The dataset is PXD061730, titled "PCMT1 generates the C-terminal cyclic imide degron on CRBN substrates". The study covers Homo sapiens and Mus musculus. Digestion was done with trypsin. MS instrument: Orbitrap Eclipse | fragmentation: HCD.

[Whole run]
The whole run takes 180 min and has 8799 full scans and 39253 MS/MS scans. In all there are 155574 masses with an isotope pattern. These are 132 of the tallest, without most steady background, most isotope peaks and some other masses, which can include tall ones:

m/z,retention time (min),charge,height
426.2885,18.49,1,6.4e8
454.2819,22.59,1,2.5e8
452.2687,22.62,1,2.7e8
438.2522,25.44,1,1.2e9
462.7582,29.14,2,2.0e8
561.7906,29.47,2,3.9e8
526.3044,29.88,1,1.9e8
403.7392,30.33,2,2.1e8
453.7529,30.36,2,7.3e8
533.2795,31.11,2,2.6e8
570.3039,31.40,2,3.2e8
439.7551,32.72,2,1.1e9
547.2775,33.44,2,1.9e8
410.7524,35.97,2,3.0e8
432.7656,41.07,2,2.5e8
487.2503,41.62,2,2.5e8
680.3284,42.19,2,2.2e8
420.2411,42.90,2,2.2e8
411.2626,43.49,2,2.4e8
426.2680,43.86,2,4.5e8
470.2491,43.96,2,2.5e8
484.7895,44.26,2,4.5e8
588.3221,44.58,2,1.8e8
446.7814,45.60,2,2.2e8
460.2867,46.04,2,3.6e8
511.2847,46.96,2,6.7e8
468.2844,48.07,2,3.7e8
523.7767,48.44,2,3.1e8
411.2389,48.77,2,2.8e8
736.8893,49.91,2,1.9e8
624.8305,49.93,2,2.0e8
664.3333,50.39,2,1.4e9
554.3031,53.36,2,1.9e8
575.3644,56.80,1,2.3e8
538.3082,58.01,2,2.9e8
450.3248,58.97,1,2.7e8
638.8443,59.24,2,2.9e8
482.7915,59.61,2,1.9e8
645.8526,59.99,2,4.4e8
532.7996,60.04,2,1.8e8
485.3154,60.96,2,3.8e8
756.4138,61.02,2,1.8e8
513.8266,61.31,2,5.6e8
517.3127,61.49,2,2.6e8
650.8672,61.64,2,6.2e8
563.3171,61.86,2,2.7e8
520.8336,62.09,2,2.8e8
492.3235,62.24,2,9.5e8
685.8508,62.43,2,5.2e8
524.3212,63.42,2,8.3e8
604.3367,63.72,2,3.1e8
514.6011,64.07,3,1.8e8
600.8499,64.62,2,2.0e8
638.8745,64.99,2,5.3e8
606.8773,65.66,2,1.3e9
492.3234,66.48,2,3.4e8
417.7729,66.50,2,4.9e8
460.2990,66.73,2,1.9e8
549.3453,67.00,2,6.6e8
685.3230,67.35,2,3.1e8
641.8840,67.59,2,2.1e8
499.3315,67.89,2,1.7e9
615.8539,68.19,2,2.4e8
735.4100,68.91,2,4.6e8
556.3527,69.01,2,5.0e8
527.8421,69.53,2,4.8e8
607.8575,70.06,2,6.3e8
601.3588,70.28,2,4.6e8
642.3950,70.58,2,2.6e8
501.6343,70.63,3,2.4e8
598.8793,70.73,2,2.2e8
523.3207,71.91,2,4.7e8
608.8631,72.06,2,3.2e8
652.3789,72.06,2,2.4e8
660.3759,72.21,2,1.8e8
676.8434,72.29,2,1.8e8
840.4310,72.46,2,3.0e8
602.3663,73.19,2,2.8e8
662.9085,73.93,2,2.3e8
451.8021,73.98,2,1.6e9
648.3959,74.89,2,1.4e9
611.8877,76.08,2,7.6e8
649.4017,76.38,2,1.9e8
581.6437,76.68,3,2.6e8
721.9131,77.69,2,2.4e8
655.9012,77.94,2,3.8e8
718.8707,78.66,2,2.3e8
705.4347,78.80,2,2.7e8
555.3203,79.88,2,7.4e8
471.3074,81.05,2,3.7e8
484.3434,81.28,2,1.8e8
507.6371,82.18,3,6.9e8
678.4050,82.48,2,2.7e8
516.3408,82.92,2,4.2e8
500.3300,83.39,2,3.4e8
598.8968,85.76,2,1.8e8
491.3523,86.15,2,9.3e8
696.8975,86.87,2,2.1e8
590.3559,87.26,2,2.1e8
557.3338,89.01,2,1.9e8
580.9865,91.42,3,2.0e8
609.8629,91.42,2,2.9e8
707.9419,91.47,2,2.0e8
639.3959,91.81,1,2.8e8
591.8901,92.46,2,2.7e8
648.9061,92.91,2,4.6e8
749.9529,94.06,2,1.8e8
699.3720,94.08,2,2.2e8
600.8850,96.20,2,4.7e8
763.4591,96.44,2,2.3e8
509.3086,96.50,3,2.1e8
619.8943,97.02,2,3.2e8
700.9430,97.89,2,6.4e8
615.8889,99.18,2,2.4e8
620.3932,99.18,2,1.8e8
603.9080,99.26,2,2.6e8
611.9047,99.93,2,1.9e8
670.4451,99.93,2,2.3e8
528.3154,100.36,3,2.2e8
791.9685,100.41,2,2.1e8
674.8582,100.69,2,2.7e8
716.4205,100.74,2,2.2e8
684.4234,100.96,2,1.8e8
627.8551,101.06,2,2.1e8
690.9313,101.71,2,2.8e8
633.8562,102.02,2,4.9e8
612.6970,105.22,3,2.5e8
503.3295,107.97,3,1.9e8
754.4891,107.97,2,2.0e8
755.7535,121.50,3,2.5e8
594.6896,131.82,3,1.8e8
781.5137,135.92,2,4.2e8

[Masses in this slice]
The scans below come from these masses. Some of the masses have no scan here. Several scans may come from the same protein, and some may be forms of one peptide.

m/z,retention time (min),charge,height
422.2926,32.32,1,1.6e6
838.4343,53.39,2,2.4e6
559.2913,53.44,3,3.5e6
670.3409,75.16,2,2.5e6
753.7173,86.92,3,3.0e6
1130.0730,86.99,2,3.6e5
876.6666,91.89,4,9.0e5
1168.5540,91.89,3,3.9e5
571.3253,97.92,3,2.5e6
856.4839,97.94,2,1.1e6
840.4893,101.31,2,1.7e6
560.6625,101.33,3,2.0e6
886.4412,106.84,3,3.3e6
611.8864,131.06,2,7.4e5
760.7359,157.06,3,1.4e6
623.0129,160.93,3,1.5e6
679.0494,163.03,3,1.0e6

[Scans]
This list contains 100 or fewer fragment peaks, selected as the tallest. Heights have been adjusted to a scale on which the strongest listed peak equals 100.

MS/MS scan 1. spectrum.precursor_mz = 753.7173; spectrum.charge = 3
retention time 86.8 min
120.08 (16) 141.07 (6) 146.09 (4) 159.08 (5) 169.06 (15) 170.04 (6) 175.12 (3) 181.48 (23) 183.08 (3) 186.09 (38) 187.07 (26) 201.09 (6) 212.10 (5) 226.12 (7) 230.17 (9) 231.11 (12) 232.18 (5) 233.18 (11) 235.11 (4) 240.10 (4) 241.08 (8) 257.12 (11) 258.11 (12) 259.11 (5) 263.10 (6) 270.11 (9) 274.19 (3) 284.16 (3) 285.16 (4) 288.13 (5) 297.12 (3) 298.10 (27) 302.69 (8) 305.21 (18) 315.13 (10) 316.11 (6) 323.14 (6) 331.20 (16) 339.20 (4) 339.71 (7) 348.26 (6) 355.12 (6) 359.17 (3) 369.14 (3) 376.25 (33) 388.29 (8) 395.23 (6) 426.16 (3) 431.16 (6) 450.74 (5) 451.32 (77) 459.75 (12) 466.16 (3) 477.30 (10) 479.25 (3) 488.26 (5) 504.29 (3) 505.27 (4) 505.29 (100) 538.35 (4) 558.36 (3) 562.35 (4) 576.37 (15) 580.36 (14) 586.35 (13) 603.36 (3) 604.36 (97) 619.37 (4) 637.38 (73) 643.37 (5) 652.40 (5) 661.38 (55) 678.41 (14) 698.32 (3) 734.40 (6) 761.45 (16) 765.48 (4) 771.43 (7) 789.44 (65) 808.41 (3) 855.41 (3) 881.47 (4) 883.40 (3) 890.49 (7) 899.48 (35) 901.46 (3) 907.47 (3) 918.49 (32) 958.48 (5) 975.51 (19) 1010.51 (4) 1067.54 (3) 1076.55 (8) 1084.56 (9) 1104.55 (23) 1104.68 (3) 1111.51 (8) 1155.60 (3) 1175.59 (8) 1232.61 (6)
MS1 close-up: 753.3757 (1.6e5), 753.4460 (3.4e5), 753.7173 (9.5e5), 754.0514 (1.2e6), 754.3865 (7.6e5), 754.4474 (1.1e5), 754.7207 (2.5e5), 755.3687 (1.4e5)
Leading candidate: (+304.21)-AEVGQEGEAGQFDGEK(+304.21) [0.99]
Source protein: A-kinase anchor protein 12 (Akap12, Q9WTQ5)
Matched peaks:
- 505.29: b2+
- 604.36: b3+
- 451.32: y1+
- 637.38: y3+
- 789.44: b5+
- 661.38: b4+
- 186.09: internal-GQ
- 899.48: y5+
- 376.25: b1+
- 918.49: b6+
- 298.10: internal-EGE-H2O
- 187.07: internal-EG
- 1104.55: b8+
- 975.51: b7+
- 305.21: intact tag
- 761.45: a5+
- 120.08: imm. F
- 169.06: internal-EG-H2O
- 576.37: a3+
- 580.36: y2+
- 586.35: b3-H2O+
- 258.11: internal-QE
- 257.12: internal-AGQ
- 315.13: internal-GQE
- 477.30: a2+
- 1084.56: y7+
- 1076.55: a8+
- 1175.59: b9+
- 771.43: b5-H2O+
- 890.49: a6+
- 316.11: internal-EGE
- 1232.61: b10+
- 348.26: a1+
- 201.09: internal-EA
- 263.10: internal-FD
- 734.40: y4-H2O+
- 643.37: b4-H2O+
- 159.08: internal-EG-CO
- 958.48: b7-NH3+
- 562.35: y2-H2O+
- 505.27: y6-H2O++
- 240.10: internal-QE-H2O
- 235.11: internal-FD-CO
- 1010.51: y6-NH3+
- 881.47: y5-H2O+
- 619.37: y3-H2O+
- 285.16: internal-VGQ
- 901.46: b6-NH3+
- 1155.60: y8+
- 183.08: internal-EA-H2O
- 297.12: internal-GQE-H2O
- 1067.54: y7-NH3+

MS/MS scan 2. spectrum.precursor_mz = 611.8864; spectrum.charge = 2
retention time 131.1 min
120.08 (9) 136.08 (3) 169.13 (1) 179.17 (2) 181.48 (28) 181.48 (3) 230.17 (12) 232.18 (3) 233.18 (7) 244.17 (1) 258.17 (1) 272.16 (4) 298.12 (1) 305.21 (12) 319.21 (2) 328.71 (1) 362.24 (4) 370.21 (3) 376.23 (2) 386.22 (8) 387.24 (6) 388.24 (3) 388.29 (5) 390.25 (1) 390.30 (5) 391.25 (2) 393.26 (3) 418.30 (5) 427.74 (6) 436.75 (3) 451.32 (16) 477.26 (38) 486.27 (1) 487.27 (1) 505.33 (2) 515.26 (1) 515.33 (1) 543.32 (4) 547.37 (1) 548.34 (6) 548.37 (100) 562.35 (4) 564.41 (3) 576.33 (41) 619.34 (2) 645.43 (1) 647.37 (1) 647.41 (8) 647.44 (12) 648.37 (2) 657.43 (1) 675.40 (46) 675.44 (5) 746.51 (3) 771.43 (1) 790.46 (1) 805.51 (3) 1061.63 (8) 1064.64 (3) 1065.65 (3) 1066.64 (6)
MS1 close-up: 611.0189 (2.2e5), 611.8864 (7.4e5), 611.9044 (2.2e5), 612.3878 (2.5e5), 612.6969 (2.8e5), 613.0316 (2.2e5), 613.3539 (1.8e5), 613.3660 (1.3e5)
Leading candidate: unknown

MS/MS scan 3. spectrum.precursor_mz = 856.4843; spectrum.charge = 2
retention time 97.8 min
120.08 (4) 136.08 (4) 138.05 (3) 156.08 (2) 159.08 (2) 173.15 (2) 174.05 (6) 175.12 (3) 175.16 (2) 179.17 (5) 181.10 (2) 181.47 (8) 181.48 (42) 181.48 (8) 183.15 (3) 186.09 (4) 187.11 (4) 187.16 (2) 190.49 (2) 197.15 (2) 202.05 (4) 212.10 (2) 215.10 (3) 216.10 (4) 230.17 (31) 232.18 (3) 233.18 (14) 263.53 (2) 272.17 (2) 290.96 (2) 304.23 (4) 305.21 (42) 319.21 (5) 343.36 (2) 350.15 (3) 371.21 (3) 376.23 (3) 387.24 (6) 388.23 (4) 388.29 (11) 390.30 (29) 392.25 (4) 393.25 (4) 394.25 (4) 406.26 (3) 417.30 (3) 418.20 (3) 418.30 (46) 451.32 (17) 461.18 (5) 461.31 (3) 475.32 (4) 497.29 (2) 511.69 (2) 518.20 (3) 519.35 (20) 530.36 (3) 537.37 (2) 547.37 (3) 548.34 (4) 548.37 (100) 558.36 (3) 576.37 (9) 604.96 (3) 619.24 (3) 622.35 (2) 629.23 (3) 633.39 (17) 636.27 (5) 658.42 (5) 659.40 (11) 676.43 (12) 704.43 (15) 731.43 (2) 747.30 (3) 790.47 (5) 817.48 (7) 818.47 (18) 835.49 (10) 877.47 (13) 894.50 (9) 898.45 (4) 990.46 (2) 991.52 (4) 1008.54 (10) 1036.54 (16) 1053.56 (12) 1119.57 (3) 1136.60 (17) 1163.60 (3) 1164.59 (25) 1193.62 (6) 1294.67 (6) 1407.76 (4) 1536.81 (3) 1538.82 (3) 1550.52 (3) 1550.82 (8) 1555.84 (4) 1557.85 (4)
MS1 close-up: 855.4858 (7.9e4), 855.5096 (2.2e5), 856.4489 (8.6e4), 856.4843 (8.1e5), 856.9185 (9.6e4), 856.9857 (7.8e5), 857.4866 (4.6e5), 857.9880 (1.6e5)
Leading candidate: (+304.21)-LTGGANW(+31.99)QPK(+304.21) [0.90]
Source protein: Clathrin coat assembly protein AP180 (Snap91, Q61548)
Matched peaks:
- 548.37: y2+
- 418.30: b1+
- 305.21: intact tag
- 390.30: a1+
- 1164.59: b8+
- 519.35: b2+
- 818.47: b6+
- 1136.60: y7+
- 633.39: b4+
- 451.32: y1+
- 1036.54: b7+
- 704.43: b5+
- 877.47: y4-NH3+
- 676.43: y3+
- 659.40: y3-NH3+
- 1008.54: y5+
- 576.37: b3+
- 894.50: y4+
- 1193.62: y8+
- 1294.67: y9+
- 658.42: y3-H2O+
- 790.47: a6+
- 461.18: internal-NW(+31.99)Q
- 991.52: y5-NH3+
- 216.10: internal-TGG
- 186.09: internal-AN
- 1119.57: y7-NH3+
- 558.36: b3-H2O+
- 530.36: y2-H2O+
- 159.08: internal-TG

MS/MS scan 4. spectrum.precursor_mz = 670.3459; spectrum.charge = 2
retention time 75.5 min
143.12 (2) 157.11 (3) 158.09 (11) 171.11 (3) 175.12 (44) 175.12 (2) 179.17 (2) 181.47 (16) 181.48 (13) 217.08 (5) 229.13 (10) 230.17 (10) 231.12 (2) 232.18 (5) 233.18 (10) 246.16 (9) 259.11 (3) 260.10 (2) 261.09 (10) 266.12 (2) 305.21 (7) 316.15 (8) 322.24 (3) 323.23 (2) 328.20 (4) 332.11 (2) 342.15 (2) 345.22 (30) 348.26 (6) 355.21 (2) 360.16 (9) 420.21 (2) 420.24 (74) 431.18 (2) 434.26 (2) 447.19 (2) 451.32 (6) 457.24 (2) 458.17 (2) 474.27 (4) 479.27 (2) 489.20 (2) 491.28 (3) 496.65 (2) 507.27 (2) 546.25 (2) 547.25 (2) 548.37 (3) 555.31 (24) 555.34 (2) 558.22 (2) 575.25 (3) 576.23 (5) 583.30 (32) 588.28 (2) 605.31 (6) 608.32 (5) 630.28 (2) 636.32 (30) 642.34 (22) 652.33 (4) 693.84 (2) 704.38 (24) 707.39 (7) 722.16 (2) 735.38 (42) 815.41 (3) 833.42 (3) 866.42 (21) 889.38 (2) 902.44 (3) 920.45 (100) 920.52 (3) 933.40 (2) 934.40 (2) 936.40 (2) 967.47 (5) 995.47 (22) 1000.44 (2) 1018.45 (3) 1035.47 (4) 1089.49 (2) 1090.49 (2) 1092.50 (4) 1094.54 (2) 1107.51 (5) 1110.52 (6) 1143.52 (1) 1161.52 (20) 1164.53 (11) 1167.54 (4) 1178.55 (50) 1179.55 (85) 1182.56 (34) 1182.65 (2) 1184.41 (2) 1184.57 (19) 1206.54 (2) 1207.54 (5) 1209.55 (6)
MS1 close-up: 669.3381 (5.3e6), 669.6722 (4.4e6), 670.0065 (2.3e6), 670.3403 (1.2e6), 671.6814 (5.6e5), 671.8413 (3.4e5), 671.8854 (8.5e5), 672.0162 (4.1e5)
Leading candidate: (+304.21)-DSEVMEVAR [0.99]
Source protein: A-kinase anchor protein 12 (Akap12, Q9WTQ5)
Matched peaks:
- 920.45: y8+
- 420.24: b1+
- 175.12: y1+
- 735.38: b4+
- 636.32: b3+
- 345.22: y3+
- 704.38: y6+
- 995.47: b6+
- 866.42: b5+
- 158.09: y1-NH3+
- 261.09: internal-ME
- 229.13: y2-NH3+
- 360.16: internal-EVM
- 246.16: y2+
- 316.15: internal-SEV
- 305.21: intact tag
- 707.39: a4+
- 605.31: y5+
- 217.08: internal-SE
- 608.32: a3+
- 967.47: a6+
- 474.27: y4+
- 328.20: y3-NH3+
- 833.42: y7+
- 902.44: y8-H2O+
- 171.11: internal-VA
- 815.41: y7-H2O+
- 157.11: y1-H2O+
- 231.12: internal-VM
- 457.24: y4-NH3+
- 447.19: internal-SEVM
- 143.12: internal-VA-CO
- 507.27: b2+
- 342.15: internal-EVM-H2O
- 588.28: y5-NH3+
- 489.20: internal-EVME
- 1094.54: b7+
- 479.27: a2+

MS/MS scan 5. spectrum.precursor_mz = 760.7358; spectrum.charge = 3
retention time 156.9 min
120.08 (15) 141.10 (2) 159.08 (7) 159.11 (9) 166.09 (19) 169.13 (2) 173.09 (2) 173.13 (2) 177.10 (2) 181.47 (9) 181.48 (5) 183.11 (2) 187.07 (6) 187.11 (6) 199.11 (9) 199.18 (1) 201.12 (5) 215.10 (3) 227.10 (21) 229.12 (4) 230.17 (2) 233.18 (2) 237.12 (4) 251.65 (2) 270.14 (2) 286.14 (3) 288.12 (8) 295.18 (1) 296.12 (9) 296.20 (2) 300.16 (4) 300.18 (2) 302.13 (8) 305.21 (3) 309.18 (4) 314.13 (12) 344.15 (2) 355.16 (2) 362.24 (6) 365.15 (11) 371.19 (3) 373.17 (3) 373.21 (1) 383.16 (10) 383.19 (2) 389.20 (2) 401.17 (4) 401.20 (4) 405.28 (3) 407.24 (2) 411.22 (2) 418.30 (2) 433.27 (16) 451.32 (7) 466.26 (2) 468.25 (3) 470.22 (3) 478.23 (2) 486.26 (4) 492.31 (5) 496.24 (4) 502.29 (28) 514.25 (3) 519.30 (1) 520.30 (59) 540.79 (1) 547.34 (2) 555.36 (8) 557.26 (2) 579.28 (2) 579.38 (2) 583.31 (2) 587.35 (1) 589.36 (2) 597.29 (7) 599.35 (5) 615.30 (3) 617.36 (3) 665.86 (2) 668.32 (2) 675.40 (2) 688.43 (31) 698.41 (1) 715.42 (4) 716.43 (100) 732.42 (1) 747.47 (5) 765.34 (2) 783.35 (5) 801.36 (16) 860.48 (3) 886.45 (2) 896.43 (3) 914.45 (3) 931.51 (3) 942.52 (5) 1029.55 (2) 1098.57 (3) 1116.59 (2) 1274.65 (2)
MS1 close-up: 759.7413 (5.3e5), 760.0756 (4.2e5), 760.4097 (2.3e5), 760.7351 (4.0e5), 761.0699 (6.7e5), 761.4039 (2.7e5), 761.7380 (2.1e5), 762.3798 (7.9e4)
Leading candidate: (+304.21)-GASPVPESSLTADLLSVDAF [0.99]
Source protein: Clathrin coat assembly protein AP180 (Snap91, Q61548)
Matched peaks:
- 716.43: b5+
- 520.30: b3+
- 688.43: a5+
- 502.29: b3-H2O+
- 227.10: internal-PE
- 166.09: y1+
- 433.27: b2+
- 120.08: imm. F
- 314.13: internal-PES
- 199.11: internal-PE-CO
- 159.11: internal-SV-CO
- 296.12: internal-PES-H2O
- 302.13: internal-SVD
- 288.12: internal-TAD
- 159.08: internal-AS
- 597.29: internal-PVPESS
- 187.07: internal-AD
- 362.24: b1+
- 187.11: internal-SV
- 942.52: b7+
- 492.31: a3+
- 201.12: internal-SL
- 599.35: b4-H2O+
- 401.20: internal-LTAD
- 237.12: y2+
- 229.12: internal-DL
- 401.17: internal-PESS
- 300.16: internal-ADL
- 1098.57: b9-H2O+
- 617.36: b4+
- 405.28: a2+
- 305.21: intact tag
- 286.14: internal-VDA
- 215.10: internal-VD
- 373.17: internal-SVDA
- 514.25: internal-PESSL
- 615.30: internal-PESSLT
- 1029.55: b8+
- 1116.59: b9+
- 589.36: a4+
- 173.09: internal-TA
- 173.13: internal-SL-CO
- 183.11: internal-SL-H2O
- 389.20: internal-SSLT
- 373.21: internal-SLTA
- 698.41: b5-H2O+

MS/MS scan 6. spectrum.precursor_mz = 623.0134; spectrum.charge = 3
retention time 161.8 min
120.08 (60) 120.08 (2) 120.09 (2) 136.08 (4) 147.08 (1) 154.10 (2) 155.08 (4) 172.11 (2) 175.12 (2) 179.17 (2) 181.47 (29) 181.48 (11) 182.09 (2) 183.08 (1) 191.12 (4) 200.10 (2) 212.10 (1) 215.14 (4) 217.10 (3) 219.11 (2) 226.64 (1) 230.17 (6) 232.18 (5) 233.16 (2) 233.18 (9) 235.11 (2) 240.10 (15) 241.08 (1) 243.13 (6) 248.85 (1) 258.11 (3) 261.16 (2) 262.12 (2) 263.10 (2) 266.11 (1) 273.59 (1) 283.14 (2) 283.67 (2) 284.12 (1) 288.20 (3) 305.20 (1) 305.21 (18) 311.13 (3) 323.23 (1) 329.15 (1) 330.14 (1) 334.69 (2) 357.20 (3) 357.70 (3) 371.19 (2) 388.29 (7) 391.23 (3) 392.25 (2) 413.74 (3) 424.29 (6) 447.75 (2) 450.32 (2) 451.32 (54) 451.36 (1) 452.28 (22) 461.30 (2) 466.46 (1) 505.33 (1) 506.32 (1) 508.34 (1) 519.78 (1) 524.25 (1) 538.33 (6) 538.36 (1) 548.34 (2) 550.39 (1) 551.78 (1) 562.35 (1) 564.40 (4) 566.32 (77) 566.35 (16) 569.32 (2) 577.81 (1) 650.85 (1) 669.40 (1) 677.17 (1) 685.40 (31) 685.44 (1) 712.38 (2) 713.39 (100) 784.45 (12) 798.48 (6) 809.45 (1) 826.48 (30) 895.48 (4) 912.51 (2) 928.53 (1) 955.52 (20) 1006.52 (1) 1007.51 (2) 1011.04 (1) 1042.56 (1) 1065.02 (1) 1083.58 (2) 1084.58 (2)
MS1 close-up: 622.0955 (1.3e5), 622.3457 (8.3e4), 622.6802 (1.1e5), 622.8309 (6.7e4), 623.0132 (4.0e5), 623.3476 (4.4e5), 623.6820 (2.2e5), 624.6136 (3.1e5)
Leading candidate: (+304.21)-FNFLEQAFDK(+304.21) [0.99]
Source protein: BTB/POZ domain-containing protein KCTD12 (Kctd12, Q6WVG3)
Matched peaks:
- 713.39: b3+
- 566.32: b2+
- 120.08: imm. F
- 451.32: y1+
- 685.40: a3+
- 826.48: b4+
- 452.28: b1+
- 955.52: b5+
- 305.21: intact tag
- 566.35: y2+
- 240.10: internal-EQ-H2O
- 784.45: y4+
- 798.48: a4+
- 243.13: internal-LE
- 424.29: a1+
- 538.33: a2+
- 191.12: internal-AF-CO
- 895.48: y5-NH3+
- 215.14: internal-LE-CO
- 311.13: internal-EQA-H2O
- 258.11: internal-EQ
- 172.11: internal-QA-CO
- 1084.58: b6+ 13C
- 1083.58: b6+
- 261.16: internal-FL
- 447.75: y5-H2O++
- 263.10: internal-FD
- 233.16: internal-FL-CO
- 200.10: internal-QA
- 235.11: internal-FD-CO
- 548.34: y2-H2O+
- 912.51: y5+
- 262.12: internal-NF
- 371.19: internal-LEQ
- 219.11: internal-AF
- 809.45: b4-NH3+
- 329.15: internal-EQA

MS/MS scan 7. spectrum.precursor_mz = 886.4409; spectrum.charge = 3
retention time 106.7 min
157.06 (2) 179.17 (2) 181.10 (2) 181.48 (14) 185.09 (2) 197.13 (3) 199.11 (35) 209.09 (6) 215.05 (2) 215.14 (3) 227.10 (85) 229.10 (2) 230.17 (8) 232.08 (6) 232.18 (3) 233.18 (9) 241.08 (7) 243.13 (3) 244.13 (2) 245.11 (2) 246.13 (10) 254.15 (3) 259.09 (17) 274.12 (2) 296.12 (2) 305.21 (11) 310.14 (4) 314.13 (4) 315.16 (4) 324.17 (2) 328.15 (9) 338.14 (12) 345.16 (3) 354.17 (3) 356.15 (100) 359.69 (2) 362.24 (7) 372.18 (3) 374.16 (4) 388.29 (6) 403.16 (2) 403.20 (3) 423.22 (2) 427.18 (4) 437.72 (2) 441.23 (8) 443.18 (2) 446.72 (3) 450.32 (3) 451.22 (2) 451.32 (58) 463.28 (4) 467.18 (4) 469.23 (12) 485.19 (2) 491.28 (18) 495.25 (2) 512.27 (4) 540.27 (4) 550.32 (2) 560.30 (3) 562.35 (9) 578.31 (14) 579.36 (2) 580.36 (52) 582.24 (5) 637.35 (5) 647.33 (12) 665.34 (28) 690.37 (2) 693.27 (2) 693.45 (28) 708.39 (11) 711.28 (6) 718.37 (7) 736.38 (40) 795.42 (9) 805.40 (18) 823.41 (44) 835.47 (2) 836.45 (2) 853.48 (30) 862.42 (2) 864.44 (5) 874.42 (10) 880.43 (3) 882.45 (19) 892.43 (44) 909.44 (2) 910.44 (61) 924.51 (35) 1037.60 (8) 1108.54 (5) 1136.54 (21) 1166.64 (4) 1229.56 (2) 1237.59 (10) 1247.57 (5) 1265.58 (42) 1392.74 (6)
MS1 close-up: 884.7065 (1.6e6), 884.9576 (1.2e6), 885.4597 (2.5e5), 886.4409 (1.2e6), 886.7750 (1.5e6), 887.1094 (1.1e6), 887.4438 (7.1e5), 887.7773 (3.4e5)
Leading candidate: (+304.21)-GESSASSPEEPEEIAC(+57.02)LEK(+304.21) [0.99]
Source protein: A-kinase anchor protein 12 (Akap12, Q9WTQ5)
Matched peaks:
- 356.15: internal-PEE
- 227.10: internal-PE
- 910.44: b7+
- 451.32: y1+
- 580.36: y2+
- 892.43: b7-H2O+
- 823.41: b6+
- 1265.58: b10+
- 736.38: b5+
- 199.11: internal-PE-CO
- 924.51: y5+
- 853.48: y4+
- 665.34: b4+
- 693.45: y3+
- 1136.54: b9+
- 882.45: a7+
- 491.28: b2+
- 805.40: b6-H2O+
- 259.09: internal-EE
- 578.31: b3+
- 469.23: internal-PEEI
- 647.33: b4-H2O+
- 338.14: internal-PEE-H2O
- 305.21: intact tag
- 708.39: a5+
- 246.13: internal-C(+57.02)L-CO
- 1237.59: a10+
- 562.35: y2-H2O+
- 795.42: a6+
- 1037.60: y6+
- 718.37: b5-H2O+
- 241.08: internal-EE-H2O
- 362.24: b1+
- 232.08: internal-AC(+57.02)
- 711.28: internal-PEEPEE
- 1392.74: y9+
- 209.09: internal-PE-H2O
- 637.35: a4+
- 582.24: internal-PEEPE
- 1108.54: a9+
- 1247.57: b10-H2O+
- 463.28: a2+
- 1166.64: y7+
- 540.27: internal-PEEIA
- 314.13: internal-SPE
- 880.43: precursor-H2O+++
- 345.16: internal-IAC(+57.02)
- 372.18: internal-EEI
- 215.14: internal-EI-CO
- 243.13: internal-EI
- 560.30: b3-H2O+
- 354.17: internal-EEI-H2O
- 274.12: internal-C(+57.02)L
- 485.19: internal-EEPE
- 835.47: y4-H2O+
- 296.12: internal-SPE-H2O
- 909.44: y13-NH3++
- 550.32: a3+
- 185.09: internal-SP
- 443.18: internal-SPEE
- 403.16: internal-C(+57.02)LE
- 836.45: y4-NH3+

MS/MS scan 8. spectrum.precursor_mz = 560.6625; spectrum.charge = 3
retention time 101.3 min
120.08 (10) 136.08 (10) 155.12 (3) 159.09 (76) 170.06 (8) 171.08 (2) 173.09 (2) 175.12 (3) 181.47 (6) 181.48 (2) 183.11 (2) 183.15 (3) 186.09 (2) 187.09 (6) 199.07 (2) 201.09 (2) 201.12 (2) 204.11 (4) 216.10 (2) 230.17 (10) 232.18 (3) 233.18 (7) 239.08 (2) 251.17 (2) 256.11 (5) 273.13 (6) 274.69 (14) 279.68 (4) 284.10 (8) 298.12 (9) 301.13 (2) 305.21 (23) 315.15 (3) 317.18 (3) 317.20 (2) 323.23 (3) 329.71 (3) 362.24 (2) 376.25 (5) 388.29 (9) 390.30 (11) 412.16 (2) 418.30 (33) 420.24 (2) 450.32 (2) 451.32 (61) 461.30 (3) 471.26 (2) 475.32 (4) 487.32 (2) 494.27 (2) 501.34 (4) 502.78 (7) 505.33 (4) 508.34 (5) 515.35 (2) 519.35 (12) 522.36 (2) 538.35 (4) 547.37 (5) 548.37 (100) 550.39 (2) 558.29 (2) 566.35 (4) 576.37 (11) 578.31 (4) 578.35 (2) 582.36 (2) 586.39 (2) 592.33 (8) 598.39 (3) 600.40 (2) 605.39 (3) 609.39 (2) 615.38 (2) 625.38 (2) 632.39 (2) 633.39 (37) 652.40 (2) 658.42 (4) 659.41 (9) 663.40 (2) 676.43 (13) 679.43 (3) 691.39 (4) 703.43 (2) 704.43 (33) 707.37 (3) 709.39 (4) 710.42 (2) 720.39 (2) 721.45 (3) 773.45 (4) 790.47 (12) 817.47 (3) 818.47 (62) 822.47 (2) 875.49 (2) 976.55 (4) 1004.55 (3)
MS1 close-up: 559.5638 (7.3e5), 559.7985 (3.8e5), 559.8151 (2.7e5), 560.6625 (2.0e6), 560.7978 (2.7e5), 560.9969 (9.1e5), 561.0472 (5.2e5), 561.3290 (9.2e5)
Compared with scan 3, the neutral mass is about 31.99 Da lighter. Shared peaks include scan 3's b2+, b3+, b4+, b5+, b6+, y1+, y2+ and y3+. Shifted by that mass: scan 3's b7+ to 1004.55, y5+ to 976.55.
Leading candidate: (+304.21)-LTGGANWQPK(+304.21) [0.99]
Source protein: Clathrin coat assembly protein AP180 (Snap91, Q61548)
Matched peaks:
- 548.37: y2+
- 159.09: imm. W
- 818.47: b6+
- 451.32: y1+
- 633.39: b4+
- 418.30: b1+
- 704.43: b5+
- 305.21: intact tag
- 274.69: y2++
- 676.43: y3+
- 519.35: b2+
- 790.47: a6+
- 390.30: a1+
- 576.37: b3+
- 659.41: y3-NH3+
- 273.13: internal-NW-CO
- 501.34: b2-H2O+
- 976.55: y5+
- 658.42: y3-H2O+
- 315.15: internal-WQ
- 1004.55: b7+
- 605.39: a4+
- 186.09: internal-AN
- 216.10: internal-TGG
- 301.13: internal-NW
- 615.38: b4-H2O+

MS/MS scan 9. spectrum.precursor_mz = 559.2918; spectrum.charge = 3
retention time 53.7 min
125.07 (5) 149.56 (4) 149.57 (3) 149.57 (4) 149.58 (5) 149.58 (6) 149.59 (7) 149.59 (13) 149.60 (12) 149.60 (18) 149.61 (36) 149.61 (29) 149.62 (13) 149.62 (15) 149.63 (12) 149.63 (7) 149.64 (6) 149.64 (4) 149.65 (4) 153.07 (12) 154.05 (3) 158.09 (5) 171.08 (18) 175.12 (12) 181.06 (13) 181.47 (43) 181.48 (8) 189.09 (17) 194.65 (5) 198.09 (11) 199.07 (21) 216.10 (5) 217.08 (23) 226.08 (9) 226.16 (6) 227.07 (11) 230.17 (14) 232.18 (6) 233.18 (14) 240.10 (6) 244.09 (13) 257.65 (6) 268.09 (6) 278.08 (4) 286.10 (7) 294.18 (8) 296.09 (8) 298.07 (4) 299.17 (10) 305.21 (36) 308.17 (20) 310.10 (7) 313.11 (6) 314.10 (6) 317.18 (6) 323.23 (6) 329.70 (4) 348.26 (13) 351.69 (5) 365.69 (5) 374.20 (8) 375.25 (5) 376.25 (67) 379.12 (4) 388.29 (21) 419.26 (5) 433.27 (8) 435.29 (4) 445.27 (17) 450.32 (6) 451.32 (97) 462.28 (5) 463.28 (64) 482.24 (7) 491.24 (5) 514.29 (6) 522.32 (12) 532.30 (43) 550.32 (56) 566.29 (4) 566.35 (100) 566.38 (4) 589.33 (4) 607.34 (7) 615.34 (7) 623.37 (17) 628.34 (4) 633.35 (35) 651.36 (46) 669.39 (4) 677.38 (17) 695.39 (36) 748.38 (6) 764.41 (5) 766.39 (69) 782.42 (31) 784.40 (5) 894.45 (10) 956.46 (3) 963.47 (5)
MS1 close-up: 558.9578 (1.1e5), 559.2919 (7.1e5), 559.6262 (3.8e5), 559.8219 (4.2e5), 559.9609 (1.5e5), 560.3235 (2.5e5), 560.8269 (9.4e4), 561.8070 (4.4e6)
Leading candidate: (+304.21)-ASSTDQSEDK(+304.21) [0.99]
Source protein: BTB/POZ domain-containing protein KCTD12 (Kctd12, Q6WVG3)
Matched peaks:
- 566.35: y2+
- 451.32: y1+
- 766.39: b5+
- 376.25: b1+
- 463.28: b2+
- 550.32: b3+
- 651.36: b4+
- 532.30: b3-H2O+
- 695.39: y3+
- 305.21: intact tag
- 633.35: b4-H2O+
- 782.42: y4+
- 217.08: internal-TD
- 199.07: internal-TD-H2O
- 171.08: internal-ST-H2O
- 623.37: a4+
- 445.27: b2-H2O+
- 189.09: internal-ST
- 677.38: y3-H2O+
- 348.26: a1+
- 244.09: internal-DQ
- 522.32: a3+
- 198.09: internal-QS-H2O
- 894.45: b6+
- 748.38: b5-H2O+
- 226.16: y1++
- 963.47: b7-H2O+
- 764.41: y4-H2O+
- 216.10: internal-QS
- 435.29: a2+

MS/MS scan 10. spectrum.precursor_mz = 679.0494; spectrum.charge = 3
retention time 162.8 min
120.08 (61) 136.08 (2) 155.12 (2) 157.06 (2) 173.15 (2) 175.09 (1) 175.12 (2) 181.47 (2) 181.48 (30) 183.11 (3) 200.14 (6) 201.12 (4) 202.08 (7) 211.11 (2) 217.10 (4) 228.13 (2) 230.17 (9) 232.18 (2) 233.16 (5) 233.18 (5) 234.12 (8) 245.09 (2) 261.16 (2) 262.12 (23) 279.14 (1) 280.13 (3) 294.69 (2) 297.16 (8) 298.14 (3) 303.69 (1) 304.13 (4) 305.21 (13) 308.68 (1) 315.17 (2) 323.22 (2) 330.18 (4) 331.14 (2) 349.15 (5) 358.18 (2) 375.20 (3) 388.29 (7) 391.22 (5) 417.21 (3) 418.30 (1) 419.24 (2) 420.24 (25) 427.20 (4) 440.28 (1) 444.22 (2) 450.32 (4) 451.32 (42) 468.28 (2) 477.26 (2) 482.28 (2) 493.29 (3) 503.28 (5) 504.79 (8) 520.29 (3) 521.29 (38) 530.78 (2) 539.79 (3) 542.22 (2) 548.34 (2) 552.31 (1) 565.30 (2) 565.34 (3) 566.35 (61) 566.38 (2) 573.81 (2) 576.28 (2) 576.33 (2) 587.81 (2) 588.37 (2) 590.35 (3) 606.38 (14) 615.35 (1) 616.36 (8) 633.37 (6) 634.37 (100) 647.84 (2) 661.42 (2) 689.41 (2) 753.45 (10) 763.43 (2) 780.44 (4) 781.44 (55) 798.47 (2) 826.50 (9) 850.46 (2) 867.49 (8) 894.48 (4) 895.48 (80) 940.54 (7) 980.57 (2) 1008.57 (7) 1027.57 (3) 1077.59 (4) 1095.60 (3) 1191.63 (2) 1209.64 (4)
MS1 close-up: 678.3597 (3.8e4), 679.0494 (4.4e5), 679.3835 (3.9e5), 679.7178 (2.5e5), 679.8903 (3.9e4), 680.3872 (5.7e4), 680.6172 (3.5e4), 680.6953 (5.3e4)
Leading candidate: (+304.21)-N(+0.98)TLFNLSNFLDK(+304.21) [0.99]
Source protein: Clathrin coat assembly protein AP180 (Snap91, Q61548) (or a close relative)
Matched peaks:
- 634.37: b3+
- 895.48: b5+
- 566.35: y2+
- 120.08: imm. F
- 781.44: b4+
- 451.32: y1+
- 521.29: b2+
- 420.24: b1+
- 262.12: internal-FN
- 606.38: a3+
- 305.21: intact tag
- 753.45: a4+
- 826.50: y4+
- 297.16: internal-NLS-H2O
- 867.49: a5+
- 234.12: internal-FN-CO
- 616.36: b3-H2O+
- 1008.57: b6+
- 940.54: y5+
- 202.08: internal-SN
- 200.14: internal-NL-CO
- 503.28: b2-H2O+
- 349.15: internal-SNF
- 233.16: internal-LF-CO
- 1077.59: b7-H2O+
- 1209.64: b8+
- 201.12: internal-LS
- 375.20: internal-LFN
- 493.29: a2+
- 1027.57: y6+
- 1095.60: b7+
- 183.11: internal-LS-H2O
- 228.13: internal-NL
- 661.42: y3-H2O+
- 763.43: b4-H2O+
- 980.57: a6+
- 548.34: y2-H2O+
- 331.14: internal-SNF-H2O
- 315.17: internal-NLS
- 261.16: internal-LF
- 1191.63: b8-H2O+

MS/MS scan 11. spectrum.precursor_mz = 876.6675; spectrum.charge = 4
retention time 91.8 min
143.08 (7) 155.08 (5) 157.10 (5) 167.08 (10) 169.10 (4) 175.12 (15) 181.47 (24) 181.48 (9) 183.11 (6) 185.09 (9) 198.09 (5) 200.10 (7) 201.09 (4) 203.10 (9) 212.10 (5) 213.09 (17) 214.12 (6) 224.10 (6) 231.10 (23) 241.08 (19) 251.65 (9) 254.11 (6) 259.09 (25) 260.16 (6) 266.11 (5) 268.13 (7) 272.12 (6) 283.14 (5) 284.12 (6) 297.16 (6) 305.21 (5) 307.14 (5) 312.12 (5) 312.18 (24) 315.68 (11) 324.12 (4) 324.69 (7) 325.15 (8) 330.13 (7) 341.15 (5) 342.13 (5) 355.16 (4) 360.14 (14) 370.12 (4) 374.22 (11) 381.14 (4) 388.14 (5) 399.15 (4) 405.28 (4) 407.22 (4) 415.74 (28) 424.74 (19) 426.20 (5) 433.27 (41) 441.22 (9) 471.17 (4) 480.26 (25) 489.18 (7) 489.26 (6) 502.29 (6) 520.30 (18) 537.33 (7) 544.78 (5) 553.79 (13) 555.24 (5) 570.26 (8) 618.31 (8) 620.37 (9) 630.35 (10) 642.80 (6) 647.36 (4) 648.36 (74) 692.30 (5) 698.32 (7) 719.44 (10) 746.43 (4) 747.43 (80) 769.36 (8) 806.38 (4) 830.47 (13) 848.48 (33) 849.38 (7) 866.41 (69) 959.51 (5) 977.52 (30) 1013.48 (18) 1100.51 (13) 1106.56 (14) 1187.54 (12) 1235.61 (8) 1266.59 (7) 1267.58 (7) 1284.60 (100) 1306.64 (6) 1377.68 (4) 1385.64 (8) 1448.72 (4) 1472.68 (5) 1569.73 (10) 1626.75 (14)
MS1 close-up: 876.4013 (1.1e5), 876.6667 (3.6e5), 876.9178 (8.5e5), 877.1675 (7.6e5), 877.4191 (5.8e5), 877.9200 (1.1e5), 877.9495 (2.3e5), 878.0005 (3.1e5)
Leading candidate: (+304.21)-QSQVTEEEAAAAQTEGPSTPSSFPAQEEHR [0.99]
Source protein: A-kinase anchor protein 12 (Akap12, Q9WTQ5)
Matched peaks:
- 1284.60: y11+
- 747.43: b4+
- 648.36: b3+
- 866.41: y7+
- 433.27: b1+
- 848.48: b5+
- 977.52: b6+
- 259.09: internal-EE
- 312.18: y2+
- 231.10: internal-TE
- 241.08: internal-EE-H2O
- 520.30: b2+
- 1013.48: y8+
- 213.09: internal-TE-H2O
- 175.12: y1+
- 1106.56: b7+
- 1626.75: y15+
- 360.14: internal-TEE
- 830.47: b5-H2O+
- 1100.51: y9+
- 1187.54: y10+
- 719.44: a4+
- 630.35: b3-H2O+
- 1569.73: y14+
- 167.08: internal-PS-H2O
- 441.22: y3+
- 620.37: a3+
- 185.09: internal-PS
- 203.10: internal-TE-CO
- 570.26: y4+
- 1385.64: y12+
- 1235.61: b8+
- 769.36: y6+
- 200.10: internal-AQ
- 849.38: y7-NH3+
- 489.18: internal-TEEE
- 1267.58: y11-NH3+
- 143.08: internal-AA
- 698.32: y5+
- 330.13: internal-EEA
- 1266.59: y11-H2O+
- 1306.64: b9+
- 214.12: internal-AAA
- 272.12: internal-EAA
- 642.80: y11++
- 297.16: internal-PAQ
- 502.29: b2-H2O+
- 284.12: internal-EGP
- 254.11: internal-EAA-H2O
- 1472.68: y13+
- 155.08: internal-GP
- 157.10: internal-PS-CO
- 959.51: b6-H2O+
- 305.21: intact tag
- 426.20: internal-PAQE
- 312.12: internal-EEA-H2O
- 692.30: internal-PAQEEH
- 266.11: internal-EGP-H2O
- 342.13: internal-TEE-H2O
- 388.14: internal-EEE
- 555.24: internal-PAQEE
- 370.12: internal-EEE-H2O
- 1377.68: b10+
- 201.09: internal-EA
- 1448.72: b11+
- 169.10: internal-PA
- 405.28: a1+

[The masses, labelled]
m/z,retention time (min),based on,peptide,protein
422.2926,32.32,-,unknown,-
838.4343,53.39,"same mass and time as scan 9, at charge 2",(+304.21)-ASSTDQSEDK(+304.21),Kctd12
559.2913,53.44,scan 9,(+304.21)-ASSTDQSEDK(+304.21),Kctd12
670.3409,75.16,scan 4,(+304.21)-DSEVMEVAR,Akap12
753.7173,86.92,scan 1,(+304.21)-AEVGQEGEAGQFDGEK(+304.21),Akap12
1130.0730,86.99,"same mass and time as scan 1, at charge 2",(+304.21)-AEVGQEGEAGQFDGEK(+304.21),Akap12
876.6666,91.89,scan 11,(+304.21)-QSQVTEEEAAAAQTEGPSTPSSFPAQEEHR,Akap12
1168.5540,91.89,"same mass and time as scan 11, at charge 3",(+304.21)-QSQVTEEEAAAAQTEGPSTPSSFPAQEEHR,Akap12
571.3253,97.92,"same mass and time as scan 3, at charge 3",(+304.21)-LTGGANW(+31.99)QPK(+304.21),Snap91
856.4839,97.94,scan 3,(+304.21)-LTGGANW(+31.99)QPK(+304.21),Snap91
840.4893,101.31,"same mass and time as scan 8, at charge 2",(+304.21)-LTGGANWQPK(+304.21),Snap91
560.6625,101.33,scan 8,(+304.21)-LTGGANWQPK(+304.21),Snap91
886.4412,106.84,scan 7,(+304.21)-GESSASSPEEPEEIAC(+57.02)LEK(+304.21),Akap12
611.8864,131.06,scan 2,unknown,-
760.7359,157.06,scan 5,(+304.21)-GASPVPESSLTADLLSVDAF,Snap91
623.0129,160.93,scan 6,(+304.21)-FNFLEQAFDK(+304.21),Kctd12
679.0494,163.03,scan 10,(+304.21)-N(+0.98)TLFNLSNFLDK(+304.21),Snap91 (or a close relative)

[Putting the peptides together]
- Scans 1, 4, 7 and 11: 4 peptides of A-kinase anchor protein 12 (Akap12, Q9WTQ5). These scans cover residues 549-567, 1173-1202, 1227-1242 and 1271-1279 of its 1684 residues.
- Scans 3, 5, 8 and 10: 3 peptides of Clathrin coat assembly protein AP180 (Snap91, Q61548). These scans cover residues 101-112, 598-617 and 787-796 of its 901 residues. 1 of the peptides could also come from a close relative.
- Scans 6 and 9: 2 peptides of BTB/POZ domain-containing protein KCTD12 (Kctd12, Q6WVG3). These scans cover residues 276-285 and 305-314 of its 327 residues.